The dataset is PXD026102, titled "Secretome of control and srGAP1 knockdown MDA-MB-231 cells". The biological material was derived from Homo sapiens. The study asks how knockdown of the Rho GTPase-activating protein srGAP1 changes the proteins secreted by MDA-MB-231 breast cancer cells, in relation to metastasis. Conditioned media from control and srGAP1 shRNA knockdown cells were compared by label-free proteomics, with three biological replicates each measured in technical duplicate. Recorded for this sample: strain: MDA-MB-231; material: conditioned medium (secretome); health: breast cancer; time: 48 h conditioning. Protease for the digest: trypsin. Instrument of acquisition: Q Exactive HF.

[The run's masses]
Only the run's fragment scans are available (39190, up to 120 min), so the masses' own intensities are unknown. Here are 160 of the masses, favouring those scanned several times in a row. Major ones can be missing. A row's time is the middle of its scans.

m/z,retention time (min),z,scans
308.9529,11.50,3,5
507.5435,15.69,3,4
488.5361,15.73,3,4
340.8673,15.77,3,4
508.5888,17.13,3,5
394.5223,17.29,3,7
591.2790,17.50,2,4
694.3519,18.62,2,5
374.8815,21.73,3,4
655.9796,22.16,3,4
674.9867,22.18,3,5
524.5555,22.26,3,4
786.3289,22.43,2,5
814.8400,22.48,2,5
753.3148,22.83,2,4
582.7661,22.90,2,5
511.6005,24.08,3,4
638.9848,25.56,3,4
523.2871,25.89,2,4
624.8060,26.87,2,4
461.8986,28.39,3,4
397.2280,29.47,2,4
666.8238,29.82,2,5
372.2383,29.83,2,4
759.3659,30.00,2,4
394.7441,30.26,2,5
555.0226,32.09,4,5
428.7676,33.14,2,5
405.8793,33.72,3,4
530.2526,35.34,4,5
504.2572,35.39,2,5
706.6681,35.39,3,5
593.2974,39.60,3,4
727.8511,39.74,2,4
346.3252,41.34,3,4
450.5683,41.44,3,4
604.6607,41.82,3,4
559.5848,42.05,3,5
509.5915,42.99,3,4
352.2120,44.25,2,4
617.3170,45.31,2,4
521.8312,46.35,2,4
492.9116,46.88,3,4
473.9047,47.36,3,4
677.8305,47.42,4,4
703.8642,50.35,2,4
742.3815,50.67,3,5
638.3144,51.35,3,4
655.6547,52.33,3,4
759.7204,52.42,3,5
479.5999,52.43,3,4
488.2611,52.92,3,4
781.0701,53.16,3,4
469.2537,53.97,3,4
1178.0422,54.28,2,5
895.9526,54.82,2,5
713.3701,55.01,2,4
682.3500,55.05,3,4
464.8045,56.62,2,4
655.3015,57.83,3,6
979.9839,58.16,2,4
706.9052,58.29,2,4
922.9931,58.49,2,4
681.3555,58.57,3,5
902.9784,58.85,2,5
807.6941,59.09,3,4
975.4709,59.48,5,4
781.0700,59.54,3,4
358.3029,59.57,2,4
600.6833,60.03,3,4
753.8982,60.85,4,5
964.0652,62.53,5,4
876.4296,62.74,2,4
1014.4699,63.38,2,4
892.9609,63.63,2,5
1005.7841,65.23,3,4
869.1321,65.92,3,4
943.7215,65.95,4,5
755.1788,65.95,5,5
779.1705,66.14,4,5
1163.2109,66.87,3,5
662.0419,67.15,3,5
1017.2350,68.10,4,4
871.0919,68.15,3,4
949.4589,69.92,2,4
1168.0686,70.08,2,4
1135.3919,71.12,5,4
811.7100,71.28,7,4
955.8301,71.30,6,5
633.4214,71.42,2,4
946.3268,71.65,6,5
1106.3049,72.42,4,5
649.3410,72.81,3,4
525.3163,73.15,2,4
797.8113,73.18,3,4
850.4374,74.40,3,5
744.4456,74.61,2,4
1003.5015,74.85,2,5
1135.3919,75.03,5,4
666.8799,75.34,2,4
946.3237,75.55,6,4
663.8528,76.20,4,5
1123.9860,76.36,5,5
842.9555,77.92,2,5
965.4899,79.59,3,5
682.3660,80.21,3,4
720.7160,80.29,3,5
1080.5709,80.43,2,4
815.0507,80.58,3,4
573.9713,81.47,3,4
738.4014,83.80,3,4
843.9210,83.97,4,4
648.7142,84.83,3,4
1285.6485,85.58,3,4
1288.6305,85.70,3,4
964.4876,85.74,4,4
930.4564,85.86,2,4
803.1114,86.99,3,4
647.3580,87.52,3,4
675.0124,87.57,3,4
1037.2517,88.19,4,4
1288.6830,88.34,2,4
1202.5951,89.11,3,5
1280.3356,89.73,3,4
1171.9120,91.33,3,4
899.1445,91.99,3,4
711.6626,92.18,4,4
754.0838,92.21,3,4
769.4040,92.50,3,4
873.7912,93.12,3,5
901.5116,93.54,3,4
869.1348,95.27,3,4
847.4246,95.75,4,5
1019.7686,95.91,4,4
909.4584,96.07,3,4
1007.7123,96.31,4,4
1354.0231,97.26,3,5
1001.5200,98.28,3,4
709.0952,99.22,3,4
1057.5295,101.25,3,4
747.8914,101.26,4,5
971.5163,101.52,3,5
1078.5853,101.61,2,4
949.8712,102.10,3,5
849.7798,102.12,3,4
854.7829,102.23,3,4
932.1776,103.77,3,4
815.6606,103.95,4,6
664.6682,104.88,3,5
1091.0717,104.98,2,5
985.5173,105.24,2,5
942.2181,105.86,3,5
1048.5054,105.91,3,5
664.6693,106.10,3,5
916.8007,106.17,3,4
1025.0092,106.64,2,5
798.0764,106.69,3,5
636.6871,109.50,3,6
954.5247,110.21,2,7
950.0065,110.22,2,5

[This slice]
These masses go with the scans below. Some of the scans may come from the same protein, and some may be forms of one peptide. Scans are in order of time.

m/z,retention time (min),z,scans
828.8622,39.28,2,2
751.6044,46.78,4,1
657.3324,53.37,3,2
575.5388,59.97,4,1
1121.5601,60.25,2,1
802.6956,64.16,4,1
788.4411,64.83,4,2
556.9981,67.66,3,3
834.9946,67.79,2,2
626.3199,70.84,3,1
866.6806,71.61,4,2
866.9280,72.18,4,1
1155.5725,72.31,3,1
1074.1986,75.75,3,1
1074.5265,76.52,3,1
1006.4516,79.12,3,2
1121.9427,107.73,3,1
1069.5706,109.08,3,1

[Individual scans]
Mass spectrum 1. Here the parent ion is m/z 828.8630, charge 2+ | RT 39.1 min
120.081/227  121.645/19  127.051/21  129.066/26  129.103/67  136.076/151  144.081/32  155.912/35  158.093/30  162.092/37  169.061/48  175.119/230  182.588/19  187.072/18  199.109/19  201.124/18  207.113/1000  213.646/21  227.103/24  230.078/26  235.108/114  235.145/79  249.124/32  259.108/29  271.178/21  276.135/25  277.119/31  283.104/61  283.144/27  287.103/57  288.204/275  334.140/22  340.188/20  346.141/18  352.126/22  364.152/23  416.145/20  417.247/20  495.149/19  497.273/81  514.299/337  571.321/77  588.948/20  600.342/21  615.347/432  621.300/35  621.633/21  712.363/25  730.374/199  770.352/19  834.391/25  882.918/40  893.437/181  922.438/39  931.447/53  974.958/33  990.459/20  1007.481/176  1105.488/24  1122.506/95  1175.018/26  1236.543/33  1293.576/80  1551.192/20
Fragment ions: 175.12 y1; 288.20 y2; 417.25 y3; 514.30 y4; 615.35 y5; 730.37 y6; 893.44 y7; 1007.48 y8; 1122.51 y9; 1236.54 y10; 1293.58 y11; 235.11 b2; 364.15 b3; 158.09 y1-NH3; 271.18 y2-NH3; 497.27 y4-NH3; 712.36 y6-H2O; 990.46 y8-NH3; 1105.49 y9-NH3; 346.14 b3-H2O; 207.11 a2; 169.06 internal EG-H2O; 187.07 internal EG; 199.11 internal TP; 227.10 internal PE; 230.08 internal NN(+0.98); 249.12 internal FE-CO; 259.11 internal FE-H2O; 277.12 internal FE; 334.14 internal FEG; 340.19 internal PEL; 416.15 internal EGNN(+0.98); 120.08 imm(F); 136.08 imm(Y)
Best candidate: SFEGNN(+0.98)NYDTPELR (prob. 0.99)

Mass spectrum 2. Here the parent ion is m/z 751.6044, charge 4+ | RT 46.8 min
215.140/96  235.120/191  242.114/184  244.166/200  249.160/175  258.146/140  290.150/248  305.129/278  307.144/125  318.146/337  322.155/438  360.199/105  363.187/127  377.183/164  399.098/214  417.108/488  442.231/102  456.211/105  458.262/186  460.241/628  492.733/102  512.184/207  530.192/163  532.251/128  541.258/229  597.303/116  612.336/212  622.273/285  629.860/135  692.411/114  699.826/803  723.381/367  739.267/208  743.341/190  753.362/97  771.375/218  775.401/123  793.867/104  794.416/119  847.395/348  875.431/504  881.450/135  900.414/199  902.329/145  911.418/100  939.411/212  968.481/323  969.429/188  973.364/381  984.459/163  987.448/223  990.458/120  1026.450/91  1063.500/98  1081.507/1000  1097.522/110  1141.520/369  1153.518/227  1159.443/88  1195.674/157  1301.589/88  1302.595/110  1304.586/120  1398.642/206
Fragment ions: 363.19 y3; 460.24 y4; 597.30 y5; 847.40 y7; 984.46 y8; 492.73 y8^2; 1081.51 y9; 541.26 y9^2; 1301.59 y11; 1398.64 y12; 699.83 y12^2; 743.34 y13^2; 793.87 y14^2; 417.11 b4; 530.19 b5; 771.38 b7; 900.41 b8; 987.45 b9; 1141.52 b11; 1304.59 b12; 258.15 y2-H2O; 442.23 y4-H2O; 290.15 y5-H2O^2; 1063.50 y9-H2O; 532.25 y9-H2O^2; 399.10 b4-H2O; 512.18 b5-H2O; 753.36 b7-H2O; 377.18 b7-H2O^2; 969.43 b9-H2O; 215.14 internal TI; 235.12 internal PH; 242.11 internal SPG; 318.15 internal PGY; 458.26 internal DTIK; 622.27 internal PHSYH; 1302.60 y11 isotope
Best candidate: C(+39.99)GDTIKIESPGYLTSPGYPHSYHPSEK (prob. 0.70)

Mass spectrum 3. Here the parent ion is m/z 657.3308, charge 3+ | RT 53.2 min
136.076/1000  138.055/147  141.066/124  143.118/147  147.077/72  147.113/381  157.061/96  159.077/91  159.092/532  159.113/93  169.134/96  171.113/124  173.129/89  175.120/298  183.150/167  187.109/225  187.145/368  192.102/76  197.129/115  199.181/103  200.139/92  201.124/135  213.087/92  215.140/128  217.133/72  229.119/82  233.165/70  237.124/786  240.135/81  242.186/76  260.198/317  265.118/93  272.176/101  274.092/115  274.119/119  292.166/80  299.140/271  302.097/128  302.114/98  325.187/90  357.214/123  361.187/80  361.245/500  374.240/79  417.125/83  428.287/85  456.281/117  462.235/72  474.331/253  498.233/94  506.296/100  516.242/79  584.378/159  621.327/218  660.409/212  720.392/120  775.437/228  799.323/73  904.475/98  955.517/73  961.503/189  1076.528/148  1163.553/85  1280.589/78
Fragment ions: 147.11 y1; 260.20 y2; 361.25 y3; 474.33 y4; 660.41 y5; 775.44 y6; 904.48 y7; 961.50 y8; 1076.53 y9; 1163.55 y10; 265.12 b2; 506.30 b4; 621.33 b5; 720.39 b6; 242.19 y2-H2O; 237.12 a2; 159.11 internal VS-CO; 187.11 internal VS; 187.15 internal IT-CO; 197.13 internal IT-H2O; 201.12 internal ID-CO; 215.14 internal IT; 229.12 internal ID; 274.12 internal DW-CO; 292.17 internal YK; 302.10 internal N(+0.98)GE; 302.11 internal DW; 357.21 internal KID; 417.13 internal N(+0.98)GED; 456.28 internal KIDV; 516.24 internal DWIT; 136.08 imm(Y); 159.09 imm(W)
Best candidate: TYKIDVSSN(+0.98)GEDWITIK (prob. 0.99)

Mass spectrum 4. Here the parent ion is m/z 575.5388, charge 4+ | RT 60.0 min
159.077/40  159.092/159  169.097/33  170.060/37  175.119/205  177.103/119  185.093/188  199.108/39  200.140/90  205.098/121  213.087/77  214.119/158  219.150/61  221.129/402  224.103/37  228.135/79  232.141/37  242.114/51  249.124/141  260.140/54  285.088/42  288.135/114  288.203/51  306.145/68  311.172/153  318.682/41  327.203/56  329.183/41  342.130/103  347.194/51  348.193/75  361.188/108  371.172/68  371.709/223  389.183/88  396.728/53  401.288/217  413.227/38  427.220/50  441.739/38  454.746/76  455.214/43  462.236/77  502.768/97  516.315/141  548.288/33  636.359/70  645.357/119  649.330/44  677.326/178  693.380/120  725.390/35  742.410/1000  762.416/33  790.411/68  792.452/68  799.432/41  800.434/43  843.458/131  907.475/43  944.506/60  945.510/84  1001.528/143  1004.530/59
Fragment ions: 175.12 y1; 232.14 y2; 636.36 y5; 318.68 y5^2; 693.38 y6; 347.19 y6^2; 792.45 y7; 396.73 y7^2; 907.48 y8; 1004.53 y9; 502.77 y9^2; 548.29 b4; 677.33 b5; 790.41 b6; 649.33 a5; 762.42 a6; 159.09 imm(W)
Best candidate: YDRLEIWDGFPDVGPH(+57.02)IGR (prob. 0.70)

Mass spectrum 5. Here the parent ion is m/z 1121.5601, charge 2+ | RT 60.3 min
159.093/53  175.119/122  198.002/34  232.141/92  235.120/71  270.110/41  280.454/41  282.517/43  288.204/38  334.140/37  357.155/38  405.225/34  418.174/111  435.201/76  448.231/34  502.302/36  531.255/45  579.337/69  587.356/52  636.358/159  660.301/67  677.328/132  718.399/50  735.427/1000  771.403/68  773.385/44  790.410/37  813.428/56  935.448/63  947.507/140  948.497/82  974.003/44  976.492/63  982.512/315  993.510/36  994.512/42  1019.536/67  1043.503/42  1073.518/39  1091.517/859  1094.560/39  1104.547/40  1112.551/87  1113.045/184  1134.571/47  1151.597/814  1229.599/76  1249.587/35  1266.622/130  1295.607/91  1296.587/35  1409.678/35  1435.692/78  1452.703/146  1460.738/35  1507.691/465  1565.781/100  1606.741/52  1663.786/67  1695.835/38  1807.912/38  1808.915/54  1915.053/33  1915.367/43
Fragment ions: 175.12 y1; 232.14 y2; 579.34 y5; 636.36 y6; 735.43 y7; 947.51 y9; 1151.60 y11; 1266.62 y12; 1452.70 y13; 1565.78 y14; 1807.91 y16; 982.51 y17^2; 435.20 b3; 677.33 b5; 790.41 b6; 976.49 b7; 1091.52 b8; 1295.61 b10; 1507.69 b12; 1606.74 b13; 1663.79 b14; 718.40 y7-NH3; 1134.57 y11-NH3; 1249.59 y12-NH3; 974.00 y17-NH3^2; 418.17 b3-NH3; 531.26 b4-NH3; 660.30 b5-NH3; 773.39 b6-NH3; 948.50 a7; 1112.55 p-H2O^2; 1113.05 p-NH3^2; 235.12 internal PH; 405.23 internal GPHI; 159.09 imm(W); 1808.92 y16 isotope
Best candidate: YDRLEIWDGFPDVGPHIGR (prob. 0.99)

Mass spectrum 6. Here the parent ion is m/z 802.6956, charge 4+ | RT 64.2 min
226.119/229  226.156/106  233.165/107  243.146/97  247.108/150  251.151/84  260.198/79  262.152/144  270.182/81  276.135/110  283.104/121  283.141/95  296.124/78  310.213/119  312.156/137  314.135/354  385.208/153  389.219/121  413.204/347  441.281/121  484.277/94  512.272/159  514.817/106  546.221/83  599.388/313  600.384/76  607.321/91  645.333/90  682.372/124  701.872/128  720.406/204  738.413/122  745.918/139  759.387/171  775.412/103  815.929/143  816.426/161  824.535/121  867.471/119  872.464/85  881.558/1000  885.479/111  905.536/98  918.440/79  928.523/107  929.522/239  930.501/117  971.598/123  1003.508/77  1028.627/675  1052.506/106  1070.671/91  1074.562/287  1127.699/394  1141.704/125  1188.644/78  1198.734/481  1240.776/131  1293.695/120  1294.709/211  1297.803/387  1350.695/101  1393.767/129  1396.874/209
Fragment ions: 599.39 y5; 881.56 y7; 441.28 y7^2; 1028.63 y8; 514.82 y8^2; 1127.70 y9; 1198.73 y10; 1297.80 y11; 1396.87 y12; 738.41 b7; 885.48 b8; 283.10 b3-H2O; 607.32 b6-H2O; 720.41 b7-H2O; 867.47 b8-H2O; 226.16 internal KP; 243.15 internal NK; 270.18 internal VVA; 276.14 internal FQ; 296.12 internal PTD-H2O; 310.21 internal PVL; 314.14 internal PTD; 389.22 internal LFQ; 413.20 internal PTDV; 512.27 internal PTDVV
Best candidate: EGNKPVLFQGNTNPTDVVVAVFPK(+57.02)PLITR (prob. 0.40)

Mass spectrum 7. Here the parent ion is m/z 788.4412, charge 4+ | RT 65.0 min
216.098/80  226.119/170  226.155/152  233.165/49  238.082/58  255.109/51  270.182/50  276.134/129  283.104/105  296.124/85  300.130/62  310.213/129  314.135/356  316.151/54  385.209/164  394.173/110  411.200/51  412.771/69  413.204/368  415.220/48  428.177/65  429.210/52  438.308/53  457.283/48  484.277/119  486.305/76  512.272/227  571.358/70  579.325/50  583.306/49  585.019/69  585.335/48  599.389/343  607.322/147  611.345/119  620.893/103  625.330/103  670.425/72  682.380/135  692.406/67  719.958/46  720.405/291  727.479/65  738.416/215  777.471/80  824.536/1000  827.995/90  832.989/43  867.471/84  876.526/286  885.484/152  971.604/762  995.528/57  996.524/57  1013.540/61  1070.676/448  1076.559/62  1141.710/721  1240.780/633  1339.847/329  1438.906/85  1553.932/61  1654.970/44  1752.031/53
Fragment ions: 599.39 y5; 727.48 y6; 824.54 y7; 412.77 y7^2; 971.60 y8; 486.31 y8^2; 1070.68 y9; 1141.71 y10; 571.36 y10^2; 1240.78 y11; 620.89 y11^2; 1339.85 y12; 670.43 y12^2; 1438.91 y13; 719.96 y13^2; 1553.93 y14; 777.47 y14^2; 1654.97 y15; 828.00 y15^2; 1752.03 y16; 876.53 y16^2; 429.21 b4; 625.33 b6; 738.42 b7; 885.48 b8; 1013.54 b9; 283.10 b3-H2O; 411.20 b4-H2O; 607.32 b6-H2O; 720.41 b7-H2O; 867.47 b8-H2O; 995.53 b9-H2O; 996.52 b9-NH3; 216.10 internal NT; 226.16 internal KP; 270.18 internal VVA; 276.13 internal FQ; 296.12 internal PTD-H2O; 300.13 internal QGN; 310.21 internal PVL; 314.14 internal PTD; 316.15 internal TDV; 413.20 internal PTDV; 415.22 internal TDVV; 428.18 internal NPTD; 438.31 internal KPVL; 457.28 internal PVLF; 512.27 internal PTDVV; 585.34 internal PVLFQ
Best candidate: EGNKPVLFQGNTNPTDVVVAVFPKPLITR (prob. 0.99)

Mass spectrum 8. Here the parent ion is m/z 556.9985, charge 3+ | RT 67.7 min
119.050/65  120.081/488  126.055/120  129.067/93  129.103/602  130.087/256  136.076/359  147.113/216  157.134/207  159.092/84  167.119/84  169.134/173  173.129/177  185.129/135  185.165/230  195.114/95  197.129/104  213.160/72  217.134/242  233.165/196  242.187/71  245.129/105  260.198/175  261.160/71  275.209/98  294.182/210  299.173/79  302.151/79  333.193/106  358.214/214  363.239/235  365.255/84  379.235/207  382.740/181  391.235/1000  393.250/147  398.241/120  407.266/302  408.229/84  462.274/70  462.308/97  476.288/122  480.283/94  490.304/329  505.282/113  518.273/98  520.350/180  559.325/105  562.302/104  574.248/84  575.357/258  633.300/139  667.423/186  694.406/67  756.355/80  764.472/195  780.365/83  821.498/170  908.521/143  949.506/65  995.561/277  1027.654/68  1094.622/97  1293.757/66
Fragment ions: 147.11 y1; 260.20 y2; 407.27 y3; 520.35 y4; 667.42 y5; 764.47 y6; 382.74 y6^2; 821.50 y7; 908.52 y8; 995.56 y9; 1094.62 y10; 694.41 y13^2; 185.13 b2; 379.24 b4; 476.29 b5; 575.36 b6; 129.10 y1-H2O; 130.09 y1-NH3; 242.19 y2-H2O; 167.12 b2-H2O; 157.13 a2; 294.18 internal PPV; 302.15 internal GPF; 358.21 internal PFL; 391.24 internal PPPV; 393.25 internal PPVV; 408.23 internal FLF; 480.28 internal PPVVS; 490.30 internal PPPVV; 505.28 internal PFLF; 120.08 imm(F)
Best candidate: IAPPPVVSSGPFLFIK (prob. 0.99)

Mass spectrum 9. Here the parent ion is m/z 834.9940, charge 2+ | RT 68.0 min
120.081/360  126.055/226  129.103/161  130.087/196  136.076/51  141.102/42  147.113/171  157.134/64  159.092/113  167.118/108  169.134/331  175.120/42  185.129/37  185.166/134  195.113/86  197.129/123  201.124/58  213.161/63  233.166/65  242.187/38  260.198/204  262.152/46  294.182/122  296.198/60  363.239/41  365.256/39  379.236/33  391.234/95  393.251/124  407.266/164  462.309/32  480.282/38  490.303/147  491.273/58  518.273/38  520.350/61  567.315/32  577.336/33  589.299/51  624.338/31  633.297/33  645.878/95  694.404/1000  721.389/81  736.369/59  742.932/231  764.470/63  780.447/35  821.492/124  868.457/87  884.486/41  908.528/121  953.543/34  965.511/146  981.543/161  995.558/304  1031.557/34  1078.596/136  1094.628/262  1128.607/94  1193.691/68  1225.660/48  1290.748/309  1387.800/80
Same neutral mass as scan 8, at another charge and at about the same time. The peaks in common include that scan's y3, y4, y6, y7, y8, y9, y10 and y13^2.
Fragment ions: 147.11 y1; 260.20 y2; 407.27 y3; 520.35 y4; 764.47 y6; 821.49 y7; 908.53 y8; 995.56 y9; 1094.63 y10; 1193.69 y11; 1290.75 y12; 645.88 y12^2; 1387.80 y13; 694.40 y13^2; 742.93 y14^2; 185.13 b2; 379.24 b4; 129.10 y1-H2O; 130.09 y1-NH3; 242.19 y2-H2O; 167.12 b2-H2O; 157.13 a2; 169.13 internal PV-CO; 195.11 internal PP; 197.13 internal PV; 294.18 internal PPV; 296.20 internal PVV; 391.23 internal PPPV; 393.25 internal PPVV; 480.28 internal PPVVS; 490.30 internal PPPVV; 567.32 internal PPVVSS; 577.34 internal PPPVVS; 120.08 imm(F)
Best candidate: IAPPPVVSSGPFLFIK (prob. 0.99)

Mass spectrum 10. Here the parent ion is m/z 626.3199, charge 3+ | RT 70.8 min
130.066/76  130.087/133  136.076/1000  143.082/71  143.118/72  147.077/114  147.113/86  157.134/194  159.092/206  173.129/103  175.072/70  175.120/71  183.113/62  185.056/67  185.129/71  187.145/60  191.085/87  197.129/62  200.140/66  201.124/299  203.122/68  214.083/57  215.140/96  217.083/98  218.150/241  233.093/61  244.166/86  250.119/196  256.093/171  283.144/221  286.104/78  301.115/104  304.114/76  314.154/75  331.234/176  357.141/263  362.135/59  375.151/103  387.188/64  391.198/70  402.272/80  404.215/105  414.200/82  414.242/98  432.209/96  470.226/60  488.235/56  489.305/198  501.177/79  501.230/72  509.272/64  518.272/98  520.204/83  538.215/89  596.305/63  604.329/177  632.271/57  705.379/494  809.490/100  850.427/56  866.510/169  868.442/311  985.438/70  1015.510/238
Fragment ions: 147.11 y1; 218.15 y2; 331.23 y3; 402.27 y4; 489.31 y5; 604.33 y6; 705.38 y7; 868.44 y8; 1015.51 y9; 175.07 b2; 432.21 b5; 130.09 y1-NH3; 200.14 y2-H2O; 201.12 y2-NH3; 850.43 y8-H2O; 301.12 b4-H2O; 414.20 b5-H2O; 147.08 a2; 404.22 a5; 157.13 internal AI-CO; 185.13 internal AI; 217.08 internal TD; 286.10 internal TDS-H2O; 304.11 internal TDS; 375.15 internal TDSA; 387.19 internal DSAI; 136.08 imm(Y)
Best candidate: SSSGILSMVFYTDSAIAK (prob. 0.99)

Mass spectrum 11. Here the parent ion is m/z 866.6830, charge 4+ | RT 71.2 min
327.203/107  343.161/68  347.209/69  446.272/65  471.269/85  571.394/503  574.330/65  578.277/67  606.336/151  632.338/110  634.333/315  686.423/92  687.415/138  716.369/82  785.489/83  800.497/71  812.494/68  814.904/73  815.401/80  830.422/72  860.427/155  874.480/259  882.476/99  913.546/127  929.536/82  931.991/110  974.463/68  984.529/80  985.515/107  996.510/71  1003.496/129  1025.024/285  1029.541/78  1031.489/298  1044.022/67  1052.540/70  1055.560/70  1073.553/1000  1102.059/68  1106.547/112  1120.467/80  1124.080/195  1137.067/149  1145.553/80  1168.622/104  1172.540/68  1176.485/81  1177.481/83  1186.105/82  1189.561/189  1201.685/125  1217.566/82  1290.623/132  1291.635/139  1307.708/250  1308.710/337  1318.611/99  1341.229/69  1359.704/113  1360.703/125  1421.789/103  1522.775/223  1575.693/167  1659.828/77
Fragment ions: 571.39 y5; 686.42 y6; 785.49 y7; 913.55 y8; 874.48 y14^2; 931.99 y15^2; 996.51 y16^2; 1025.02 y17^2; 1073.55 y18^2; 1124.08 y19^2; 471.27 b4; 634.33 b5; 860.43 b7; 974.46 b8; 1031.49 b9; 1217.57 b10; 1318.61 b11; 606.34 a5; 1003.50 a9; 1290.62 a11; 343.16 internal QVD; 1291.64 a11 isotope
Best candidate: SRLNYPENGWTPGEDSYREWIQVDLGLLR (prob. 0.99)

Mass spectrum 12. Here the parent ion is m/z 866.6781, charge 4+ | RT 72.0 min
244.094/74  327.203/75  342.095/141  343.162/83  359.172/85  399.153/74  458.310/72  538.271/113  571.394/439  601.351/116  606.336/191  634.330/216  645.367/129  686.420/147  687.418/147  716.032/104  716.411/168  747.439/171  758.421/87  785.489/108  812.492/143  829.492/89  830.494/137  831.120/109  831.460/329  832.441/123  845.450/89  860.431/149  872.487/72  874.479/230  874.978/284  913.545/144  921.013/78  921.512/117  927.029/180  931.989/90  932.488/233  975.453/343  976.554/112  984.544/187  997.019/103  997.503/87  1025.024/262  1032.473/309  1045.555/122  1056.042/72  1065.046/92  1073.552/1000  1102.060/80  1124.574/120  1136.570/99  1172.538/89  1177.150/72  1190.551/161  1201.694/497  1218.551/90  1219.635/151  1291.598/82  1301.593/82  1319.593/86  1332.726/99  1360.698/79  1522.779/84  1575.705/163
Same precursor as scan 11. Shared peaks include that scan's y5, y6, y7, y8, y14^2, y15^2, y17^2 and y18^2.
Fragment ions: 458.31 y4; 571.39 y5; 686.42 y6; 785.49 y7; 913.55 y8; 874.48 y14^2; 931.99 y15^2; 1025.02 y17^2; 1073.55 y18^2; 716.03 y18^3; 634.33 b5; 860.43 b7; 1065.05 y18-NH3^2; 1301.59 b11-NH3; 606.34 a5; 343.16 internal QVD; 399.15 internal PGED; 874.98 y14^2 isotope
Best candidate: SRLNYPENGWTPGEDSYREWIQVDLGLLR (prob. 0.90)

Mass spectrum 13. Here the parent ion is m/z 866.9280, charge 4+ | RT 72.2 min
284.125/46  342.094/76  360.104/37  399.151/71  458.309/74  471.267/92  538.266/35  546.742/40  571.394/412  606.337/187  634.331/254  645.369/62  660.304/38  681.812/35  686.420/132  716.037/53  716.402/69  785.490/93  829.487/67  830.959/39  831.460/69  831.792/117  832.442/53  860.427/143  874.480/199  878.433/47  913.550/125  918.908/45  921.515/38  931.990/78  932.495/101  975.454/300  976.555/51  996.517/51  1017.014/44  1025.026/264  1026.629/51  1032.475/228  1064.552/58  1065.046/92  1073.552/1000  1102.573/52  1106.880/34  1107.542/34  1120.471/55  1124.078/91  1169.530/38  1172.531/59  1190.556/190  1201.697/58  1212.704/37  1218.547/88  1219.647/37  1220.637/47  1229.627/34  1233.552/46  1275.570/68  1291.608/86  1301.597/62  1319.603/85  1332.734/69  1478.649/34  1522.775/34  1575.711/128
Relative to scan 11, this peptide measures about 0.98 Da heavier. Recurring here: that scan's y7, y8, y14^2, y15^2, y16^2, y17^2, y18^2 and y19^2. Shifted by that mass: scan 11's b8 to 975.45, b9 to 1032.48, b10 to 1218.55, b11 to 1319.60.
Fragment ions: 458.31 y4; 571.39 y5; 686.42 y6; 785.49 y7; 913.55 y8; 1026.63 y9; 1212.70 y10; 830.96 y13^2; 874.48 y14^2; 931.99 y15^2; 996.52 y16^2; 1025.03 y17^2; 1073.55 y18^2; 716.04 y18^3; 1124.08 y19^2; 471.27 b4; 634.33 b5; 860.43 b7; 975.45 b8; 1032.48 b9; 1218.55 b10; 1319.60 b11; 660.30 b11^2; 1064.55 y18-H2O^2; 1065.05 y18-NH3^2; 1301.60 b11-H2O; 606.34 a5; 1190.56 a10; 1291.61 a11; 284.13 internal PGE; 399.15 internal PEN(+0.98)G; 831.46 y13^2 isotope; 932.50 y15^2 isotope
Best candidate: SRLNYPEN(+0.98)GWTPGEDSYREWIQVDLGLLR (prob. 0.99)

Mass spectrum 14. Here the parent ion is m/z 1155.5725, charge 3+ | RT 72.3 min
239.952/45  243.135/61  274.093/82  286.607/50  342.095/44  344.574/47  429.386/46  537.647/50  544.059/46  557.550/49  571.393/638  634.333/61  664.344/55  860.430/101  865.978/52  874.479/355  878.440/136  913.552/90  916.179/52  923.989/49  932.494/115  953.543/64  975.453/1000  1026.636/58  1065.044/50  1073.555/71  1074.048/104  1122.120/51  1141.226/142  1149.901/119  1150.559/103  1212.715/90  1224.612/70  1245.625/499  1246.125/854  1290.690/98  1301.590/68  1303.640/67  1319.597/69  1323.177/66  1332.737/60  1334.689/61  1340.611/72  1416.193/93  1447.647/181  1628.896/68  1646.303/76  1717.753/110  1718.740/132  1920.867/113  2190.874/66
The same neutral mass as scan 13, in a different charge state and at about the same time. Recurring here: scan 13's b8, b11, y5, y8, y9, y10, y14^2 and y18^2.
Fragment ions: 571.39 y5; 913.55 y8; 1026.64 y9; 1212.72 y10; 874.48 y14^2; 1073.56 y18^2; 1245.63 y21^2; 1416.19 y24^2; 634.33 b5; 860.43 b7; 975.45 b8; 1319.60 b11; 1717.75 b15; 1340.61 b22^2; 1447.65 b24^2; 865.98 y14-NH3^2; 1065.04 y18-NH3^2; 1301.59 b11-H2O; 1149.90 p-NH3^3; 1074.05 y18^2 isotope; 1246.13 y21^2 isotope
Best candidate: SRLNYPEN(+0.98)GWTPGEDSYREWIQVDLGLLR (prob. 0.90)

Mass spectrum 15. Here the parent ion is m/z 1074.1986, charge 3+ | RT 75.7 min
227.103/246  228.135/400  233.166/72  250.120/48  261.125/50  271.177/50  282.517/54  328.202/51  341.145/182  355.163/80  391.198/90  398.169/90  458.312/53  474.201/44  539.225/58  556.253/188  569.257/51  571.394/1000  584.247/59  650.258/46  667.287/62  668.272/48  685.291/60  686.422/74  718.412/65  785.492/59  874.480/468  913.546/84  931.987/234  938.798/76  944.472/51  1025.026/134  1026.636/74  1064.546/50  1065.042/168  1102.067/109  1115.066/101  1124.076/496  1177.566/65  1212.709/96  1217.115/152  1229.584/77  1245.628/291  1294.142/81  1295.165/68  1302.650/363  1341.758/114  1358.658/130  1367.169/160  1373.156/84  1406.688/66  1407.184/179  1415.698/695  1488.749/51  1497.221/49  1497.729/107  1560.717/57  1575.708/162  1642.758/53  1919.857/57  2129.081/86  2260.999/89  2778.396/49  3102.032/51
Relative to scan 12, the neutral mass is about 243.11 Da lighter. Recurring here: scan 12's y4, y5, y6, y7, y8, y14^2, y15^2 and y17^2.
Fragment ions: 458.31 y4; 571.39 y5; 686.42 y6; 785.49 y7; 913.55 y8; 1026.64 y9; 1212.71 y10; 1341.76 y11; 874.48 y14^2; 931.99 y15^2; 1025.03 y17^2; 1124.08 y19^2; 1217.12 y20^2; 1245.63 y21^2; 1302.65 y22^2; 1367.17 y23^2; 1415.70 y24^2; 1497.22 y25^2; 228.14 b2; 391.20 b3; 271.18 y2-NH3; 2129.08 y18-NH3; 1064.55 y18-H2O^2; 1065.04 y18-NH3^2; 1115.07 y19-H2O^2; 1294.14 y22-NH3^2; 1358.66 y23-NH3^2; 1406.69 y24-H2O^2; 1407.18 y24-NH3^2; 227.10 internal PE; 261.13 internal YP; 341.15 internal PEN; 398.17 internal PENG; 584.25 internal PENGW; 685.29 internal PENGWT; 1497.73 y25^2 isotope
Best candidate: LNYPENGWTPGEDSYREWIQVDLGLLR (prob. 0.99)

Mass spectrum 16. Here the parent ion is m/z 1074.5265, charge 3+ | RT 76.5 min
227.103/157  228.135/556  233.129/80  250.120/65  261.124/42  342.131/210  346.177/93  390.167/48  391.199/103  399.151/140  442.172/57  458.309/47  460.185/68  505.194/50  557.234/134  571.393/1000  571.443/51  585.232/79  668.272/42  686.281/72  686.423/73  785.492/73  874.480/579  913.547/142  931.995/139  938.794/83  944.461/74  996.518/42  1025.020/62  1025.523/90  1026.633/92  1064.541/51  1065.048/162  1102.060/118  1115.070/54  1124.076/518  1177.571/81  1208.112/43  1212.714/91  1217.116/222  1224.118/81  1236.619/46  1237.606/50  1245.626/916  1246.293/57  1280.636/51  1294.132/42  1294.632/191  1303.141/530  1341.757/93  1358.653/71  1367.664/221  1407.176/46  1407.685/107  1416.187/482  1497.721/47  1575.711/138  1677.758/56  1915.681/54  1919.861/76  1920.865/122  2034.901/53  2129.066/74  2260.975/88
Compared with scan 15, the neutral mass is about 0.98 Da heavier. Recurring here: scan 15's y10, y11, y14^2, y15^2, y17^2, y19^2, y20^2 and y21^2. Moved by the same mass, divided by the ion's charge: scan 15's y22^2 to 1303.14, y23^2 to 1367.66, y24^2 to 1416.19, y25^2 to 1497.72.
Fragment ions: 458.31 y4; 571.39 y5; 686.42 y6; 785.49 y7; 913.55 y8; 1026.63 y9; 1212.71 y10; 1341.76 y11; 874.48 y14^2; 932.00 y15^2; 996.52 y16^2; 1025.02 y17^2; 1124.08 y19^2; 1217.12 y20^2; 1245.63 y21^2; 1303.14 y22^2; 1367.66 y23^2; 1416.19 y24^2; 944.46 y24^3; 1497.72 y25^2; 228.14 b2; 391.20 b3; 2129.07 y18-NH3; 1064.54 y18-H2O^2; 1065.05 y18-NH3^2; 1115.07 y19-H2O^2; 1208.11 y20-H2O^2; 1236.62 y21-H2O^2; 1294.13 y22-H2O^2; 1294.63 y22-NH3^2; 1358.65 y23-H2O^2; 1407.18 y24-H2O^2; 1407.69 y24-NH3^2; 227.10 internal PE; 233.13 internal YP-CO; 261.12 internal YP; 342.13 internal PEN(+0.98); 390.17 internal YPE; 399.15 internal PEN(+0.98)G; 460.19 internal N(+0.98)GWT; 505.19 internal YPEN(+0.98); 585.23 internal PEN(+0.98)GW; 686.28 internal PEN(+0.98)GWT; 1025.52 y17^2 isotope
Best candidate: LNYPEN(+0.98)GWTPGEDSYREWIQVDLGLLR (prob. 0.99)

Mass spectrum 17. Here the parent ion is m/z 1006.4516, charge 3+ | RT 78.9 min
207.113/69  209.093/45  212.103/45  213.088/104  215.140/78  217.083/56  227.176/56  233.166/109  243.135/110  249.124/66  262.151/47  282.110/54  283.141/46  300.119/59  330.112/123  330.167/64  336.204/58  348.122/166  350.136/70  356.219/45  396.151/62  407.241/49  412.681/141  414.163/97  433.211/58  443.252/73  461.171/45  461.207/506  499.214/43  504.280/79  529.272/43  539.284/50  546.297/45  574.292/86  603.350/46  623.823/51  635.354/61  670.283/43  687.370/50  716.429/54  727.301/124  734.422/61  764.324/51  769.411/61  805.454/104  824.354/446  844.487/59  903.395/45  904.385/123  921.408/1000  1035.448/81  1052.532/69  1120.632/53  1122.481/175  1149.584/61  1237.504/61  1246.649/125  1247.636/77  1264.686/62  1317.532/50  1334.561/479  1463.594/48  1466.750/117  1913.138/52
Fragment ions: 670.28 y5; 727.30 y6; 824.35 y7; 412.68 y7^2; 921.41 y8; 1035.45 y9; 1122.48 y10; 1237.50 y11; 1334.56 y12; 1463.59 y13; 348.12 b3; 461.21 b4; 574.29 b5; 687.37 b6; 904.39 y8-NH3; 1317.53 y12-NH3; 330.11 b3-H2O; 433.21 a4; 546.30 a5; 212.10 internal NP; 213.09 internal PD; 215.14 internal EI-CO; 217.08 internal SE; 227.18 internal II; 243.14 internal EI; 282.11 internal PDS-H2O; 300.12 internal PDS; 330.17 internal SEI; 350.14 internal SFD; 356.22 internal EII; 414.16 internal PDSN; 443.25 internal SEII
Best candidate: MSEIILEFESFDLEPDSNPPGGMFC(+57.02)R (prob. 0.99)

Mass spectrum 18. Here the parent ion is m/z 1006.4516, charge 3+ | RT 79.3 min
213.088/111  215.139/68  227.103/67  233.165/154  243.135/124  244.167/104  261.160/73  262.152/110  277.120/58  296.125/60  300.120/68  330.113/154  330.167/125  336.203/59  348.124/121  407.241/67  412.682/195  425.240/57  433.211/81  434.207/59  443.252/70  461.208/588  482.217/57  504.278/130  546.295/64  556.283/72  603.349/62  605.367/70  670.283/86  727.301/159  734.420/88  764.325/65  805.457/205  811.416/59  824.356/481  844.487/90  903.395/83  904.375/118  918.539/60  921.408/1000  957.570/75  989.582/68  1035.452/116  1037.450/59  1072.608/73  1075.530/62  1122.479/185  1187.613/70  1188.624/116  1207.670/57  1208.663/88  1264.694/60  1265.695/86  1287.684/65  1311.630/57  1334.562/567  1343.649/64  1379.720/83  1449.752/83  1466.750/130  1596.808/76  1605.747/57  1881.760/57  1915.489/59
The same precursor as scan 17 and at about the same time. Shared peaks include scan 17's y5, y6, y7, y7^2, y8, y9, y10 and y12.
Fragment ions: 482.22 y3; 670.28 y5; 727.30 y6; 824.36 y7; 412.68 y7^2; 921.41 y8; 1035.45 y9; 1122.48 y10; 1334.56 y12; 348.12 b3; 461.21 b4; 904.38 y8-NH3; 330.11 b3-H2O; 556.28 b5-H2O; 433.21 a4; 213.09 internal PD; 215.14 internal EI-CO; 227.10 internal EP; 243.14 internal EI; 277.12 internal EF; 300.12 internal PDS; 330.17 internal SEI; 443.25 internal SEII
Best candidate: MSEIILEFESFDLEPDSNPPGGMFC(+57.02)R (prob. 0.90)

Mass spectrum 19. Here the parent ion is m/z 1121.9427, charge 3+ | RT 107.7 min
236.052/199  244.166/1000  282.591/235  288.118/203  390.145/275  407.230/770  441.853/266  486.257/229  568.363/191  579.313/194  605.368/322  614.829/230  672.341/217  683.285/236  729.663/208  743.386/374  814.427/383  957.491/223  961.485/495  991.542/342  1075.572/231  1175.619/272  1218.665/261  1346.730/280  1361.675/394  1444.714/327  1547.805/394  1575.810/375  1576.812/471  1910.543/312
Fragment ions: 244.17 y2; 407.23 y3; 605.37 y5; 991.54 y9; 1218.67 y11; 1346.73 y12; 743.39 b6; 814.43 b7; 961.49 b8; 1175.62 b10; 1361.68 b12; 1575.81 b14; 579.31 b10-H2O^2; 614.83 b11-H2O^2; 672.34 b12-H2O^2; 1444.71 b13-H2O; 288.12 internal TAD; 1576.81 b14 isotope
Best candidate: RIC(+57.02)LAEAFLTADTILNTLQNISEGLVVYPK selected as M+1 (prob. 0.80); alternatively RIC(+57.02)LAEAFLTADTILN(+0.98)TLQNISEGLVVYPK (prob. 0.05)
A deamidated peptide is hard to tell from a heavier isotope of the unmodified one.

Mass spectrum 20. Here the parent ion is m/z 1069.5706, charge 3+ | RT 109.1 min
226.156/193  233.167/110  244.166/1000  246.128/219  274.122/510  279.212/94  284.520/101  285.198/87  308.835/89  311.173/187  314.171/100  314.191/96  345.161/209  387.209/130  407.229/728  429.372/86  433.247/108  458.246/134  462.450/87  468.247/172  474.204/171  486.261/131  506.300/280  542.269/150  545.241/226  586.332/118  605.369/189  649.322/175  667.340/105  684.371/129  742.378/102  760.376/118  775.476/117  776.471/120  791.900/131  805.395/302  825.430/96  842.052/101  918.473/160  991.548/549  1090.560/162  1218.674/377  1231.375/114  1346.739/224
Fragment ions: 244.17 y2; 407.23 y3; 506.30 y4; 605.37 y5; 775.48 y7; 991.55 y9; 1218.67 y11; 1346.74 y12; 274.12 b2; 387.21 b3; 458.25 b4; 805.40 b7; 918.47 b8; 1090.56 b10; 226.16 y2-H2O; 246.13 a2; 314.17 internal LAE; 345.16 internal C(+57.02)LA; 433.25 internal AFLT; 474.20 internal C(+57.02)LAE
Best candidate: IC(+57.02)LAEAFLTADTILNTLQNISEGLVVYPK (prob. 0.90)

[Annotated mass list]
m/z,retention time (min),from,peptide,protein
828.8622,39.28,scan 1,SFEGNN(+0.98)NYDTPELR,NRP1
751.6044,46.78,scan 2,C(+39.99)GDTIKIESPGYLTSPGYPHSYHPSEK (uncertain),"NRP1, if the peptide is right"
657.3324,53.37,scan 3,TYKIDVSSN(+0.98)GEDWITIK,NRP1
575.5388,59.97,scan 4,YDRLEIWDGFPDVGPH(+57.02)IGR (uncertain),"NRP1, if the peptide is right"
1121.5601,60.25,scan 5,YDRLEIWDGFPDVGPHIGR,NRP1
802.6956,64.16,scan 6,EGNKPVLFQGNTNPTDVVVAVFPK(+57.02)PLITR (only a guess),"NRP1, if the peptide is right"
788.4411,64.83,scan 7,EGNKPVLFQGNTNPTDVVVAVFPKPLITR,NRP1
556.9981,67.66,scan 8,IAPPPVVSSGPFLFIK,NRP1
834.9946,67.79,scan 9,IAPPPVVSSGPFLFIK,NRP1
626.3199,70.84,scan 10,SSSGILSMVFYTDSAIAK,NRP1
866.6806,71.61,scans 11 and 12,SRLNYPENGWTPGEDSYREWIQVDLGLLR,NRP1
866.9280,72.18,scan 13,SRLNYPEN(+0.98)GWTPGEDSYREWIQVDLGLLR,NRP1
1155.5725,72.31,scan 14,SRLNYPEN(+0.98)GWTPGEDSYREWIQVDLGLLR,NRP1
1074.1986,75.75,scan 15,LNYPENGWTPGEDSYREWIQVDLGLLR,NRP1
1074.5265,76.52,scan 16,LNYPEN(+0.98)GWTPGEDSYREWIQVDLGLLR,NRP1
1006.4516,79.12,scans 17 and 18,MSEIILEFESFDLEPDSNPPGGMFC(+57.02)R,NRP1
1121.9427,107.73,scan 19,RIC(+57.02)LAEAFLTADTILNTLQNISEGLVVYPK selected as M+1 (uncertain),ADSL
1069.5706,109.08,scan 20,IC(+57.02)LAEAFLTADTILNTLQNISEGLVVYPK,ADSL

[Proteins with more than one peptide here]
- Scans 1, 3, 5, 7, 8, 9, 10, 11, 12, 13, 14, 15, 16, 17 and 18: 9 peptides of Neuropilin-1 (NRP1, O14786). These scans cover residues 107-122, 182-226, 238-255, 306-334, 357-402 and 539-552 of its 923 residues. Scans 2, 4 and 6 may belong here too.
- Scans 19 and 20: 2 peptides of Adenylosuccinate lyase (ADSL, P30566). These scans cover residues 338-367 of its 484 residues.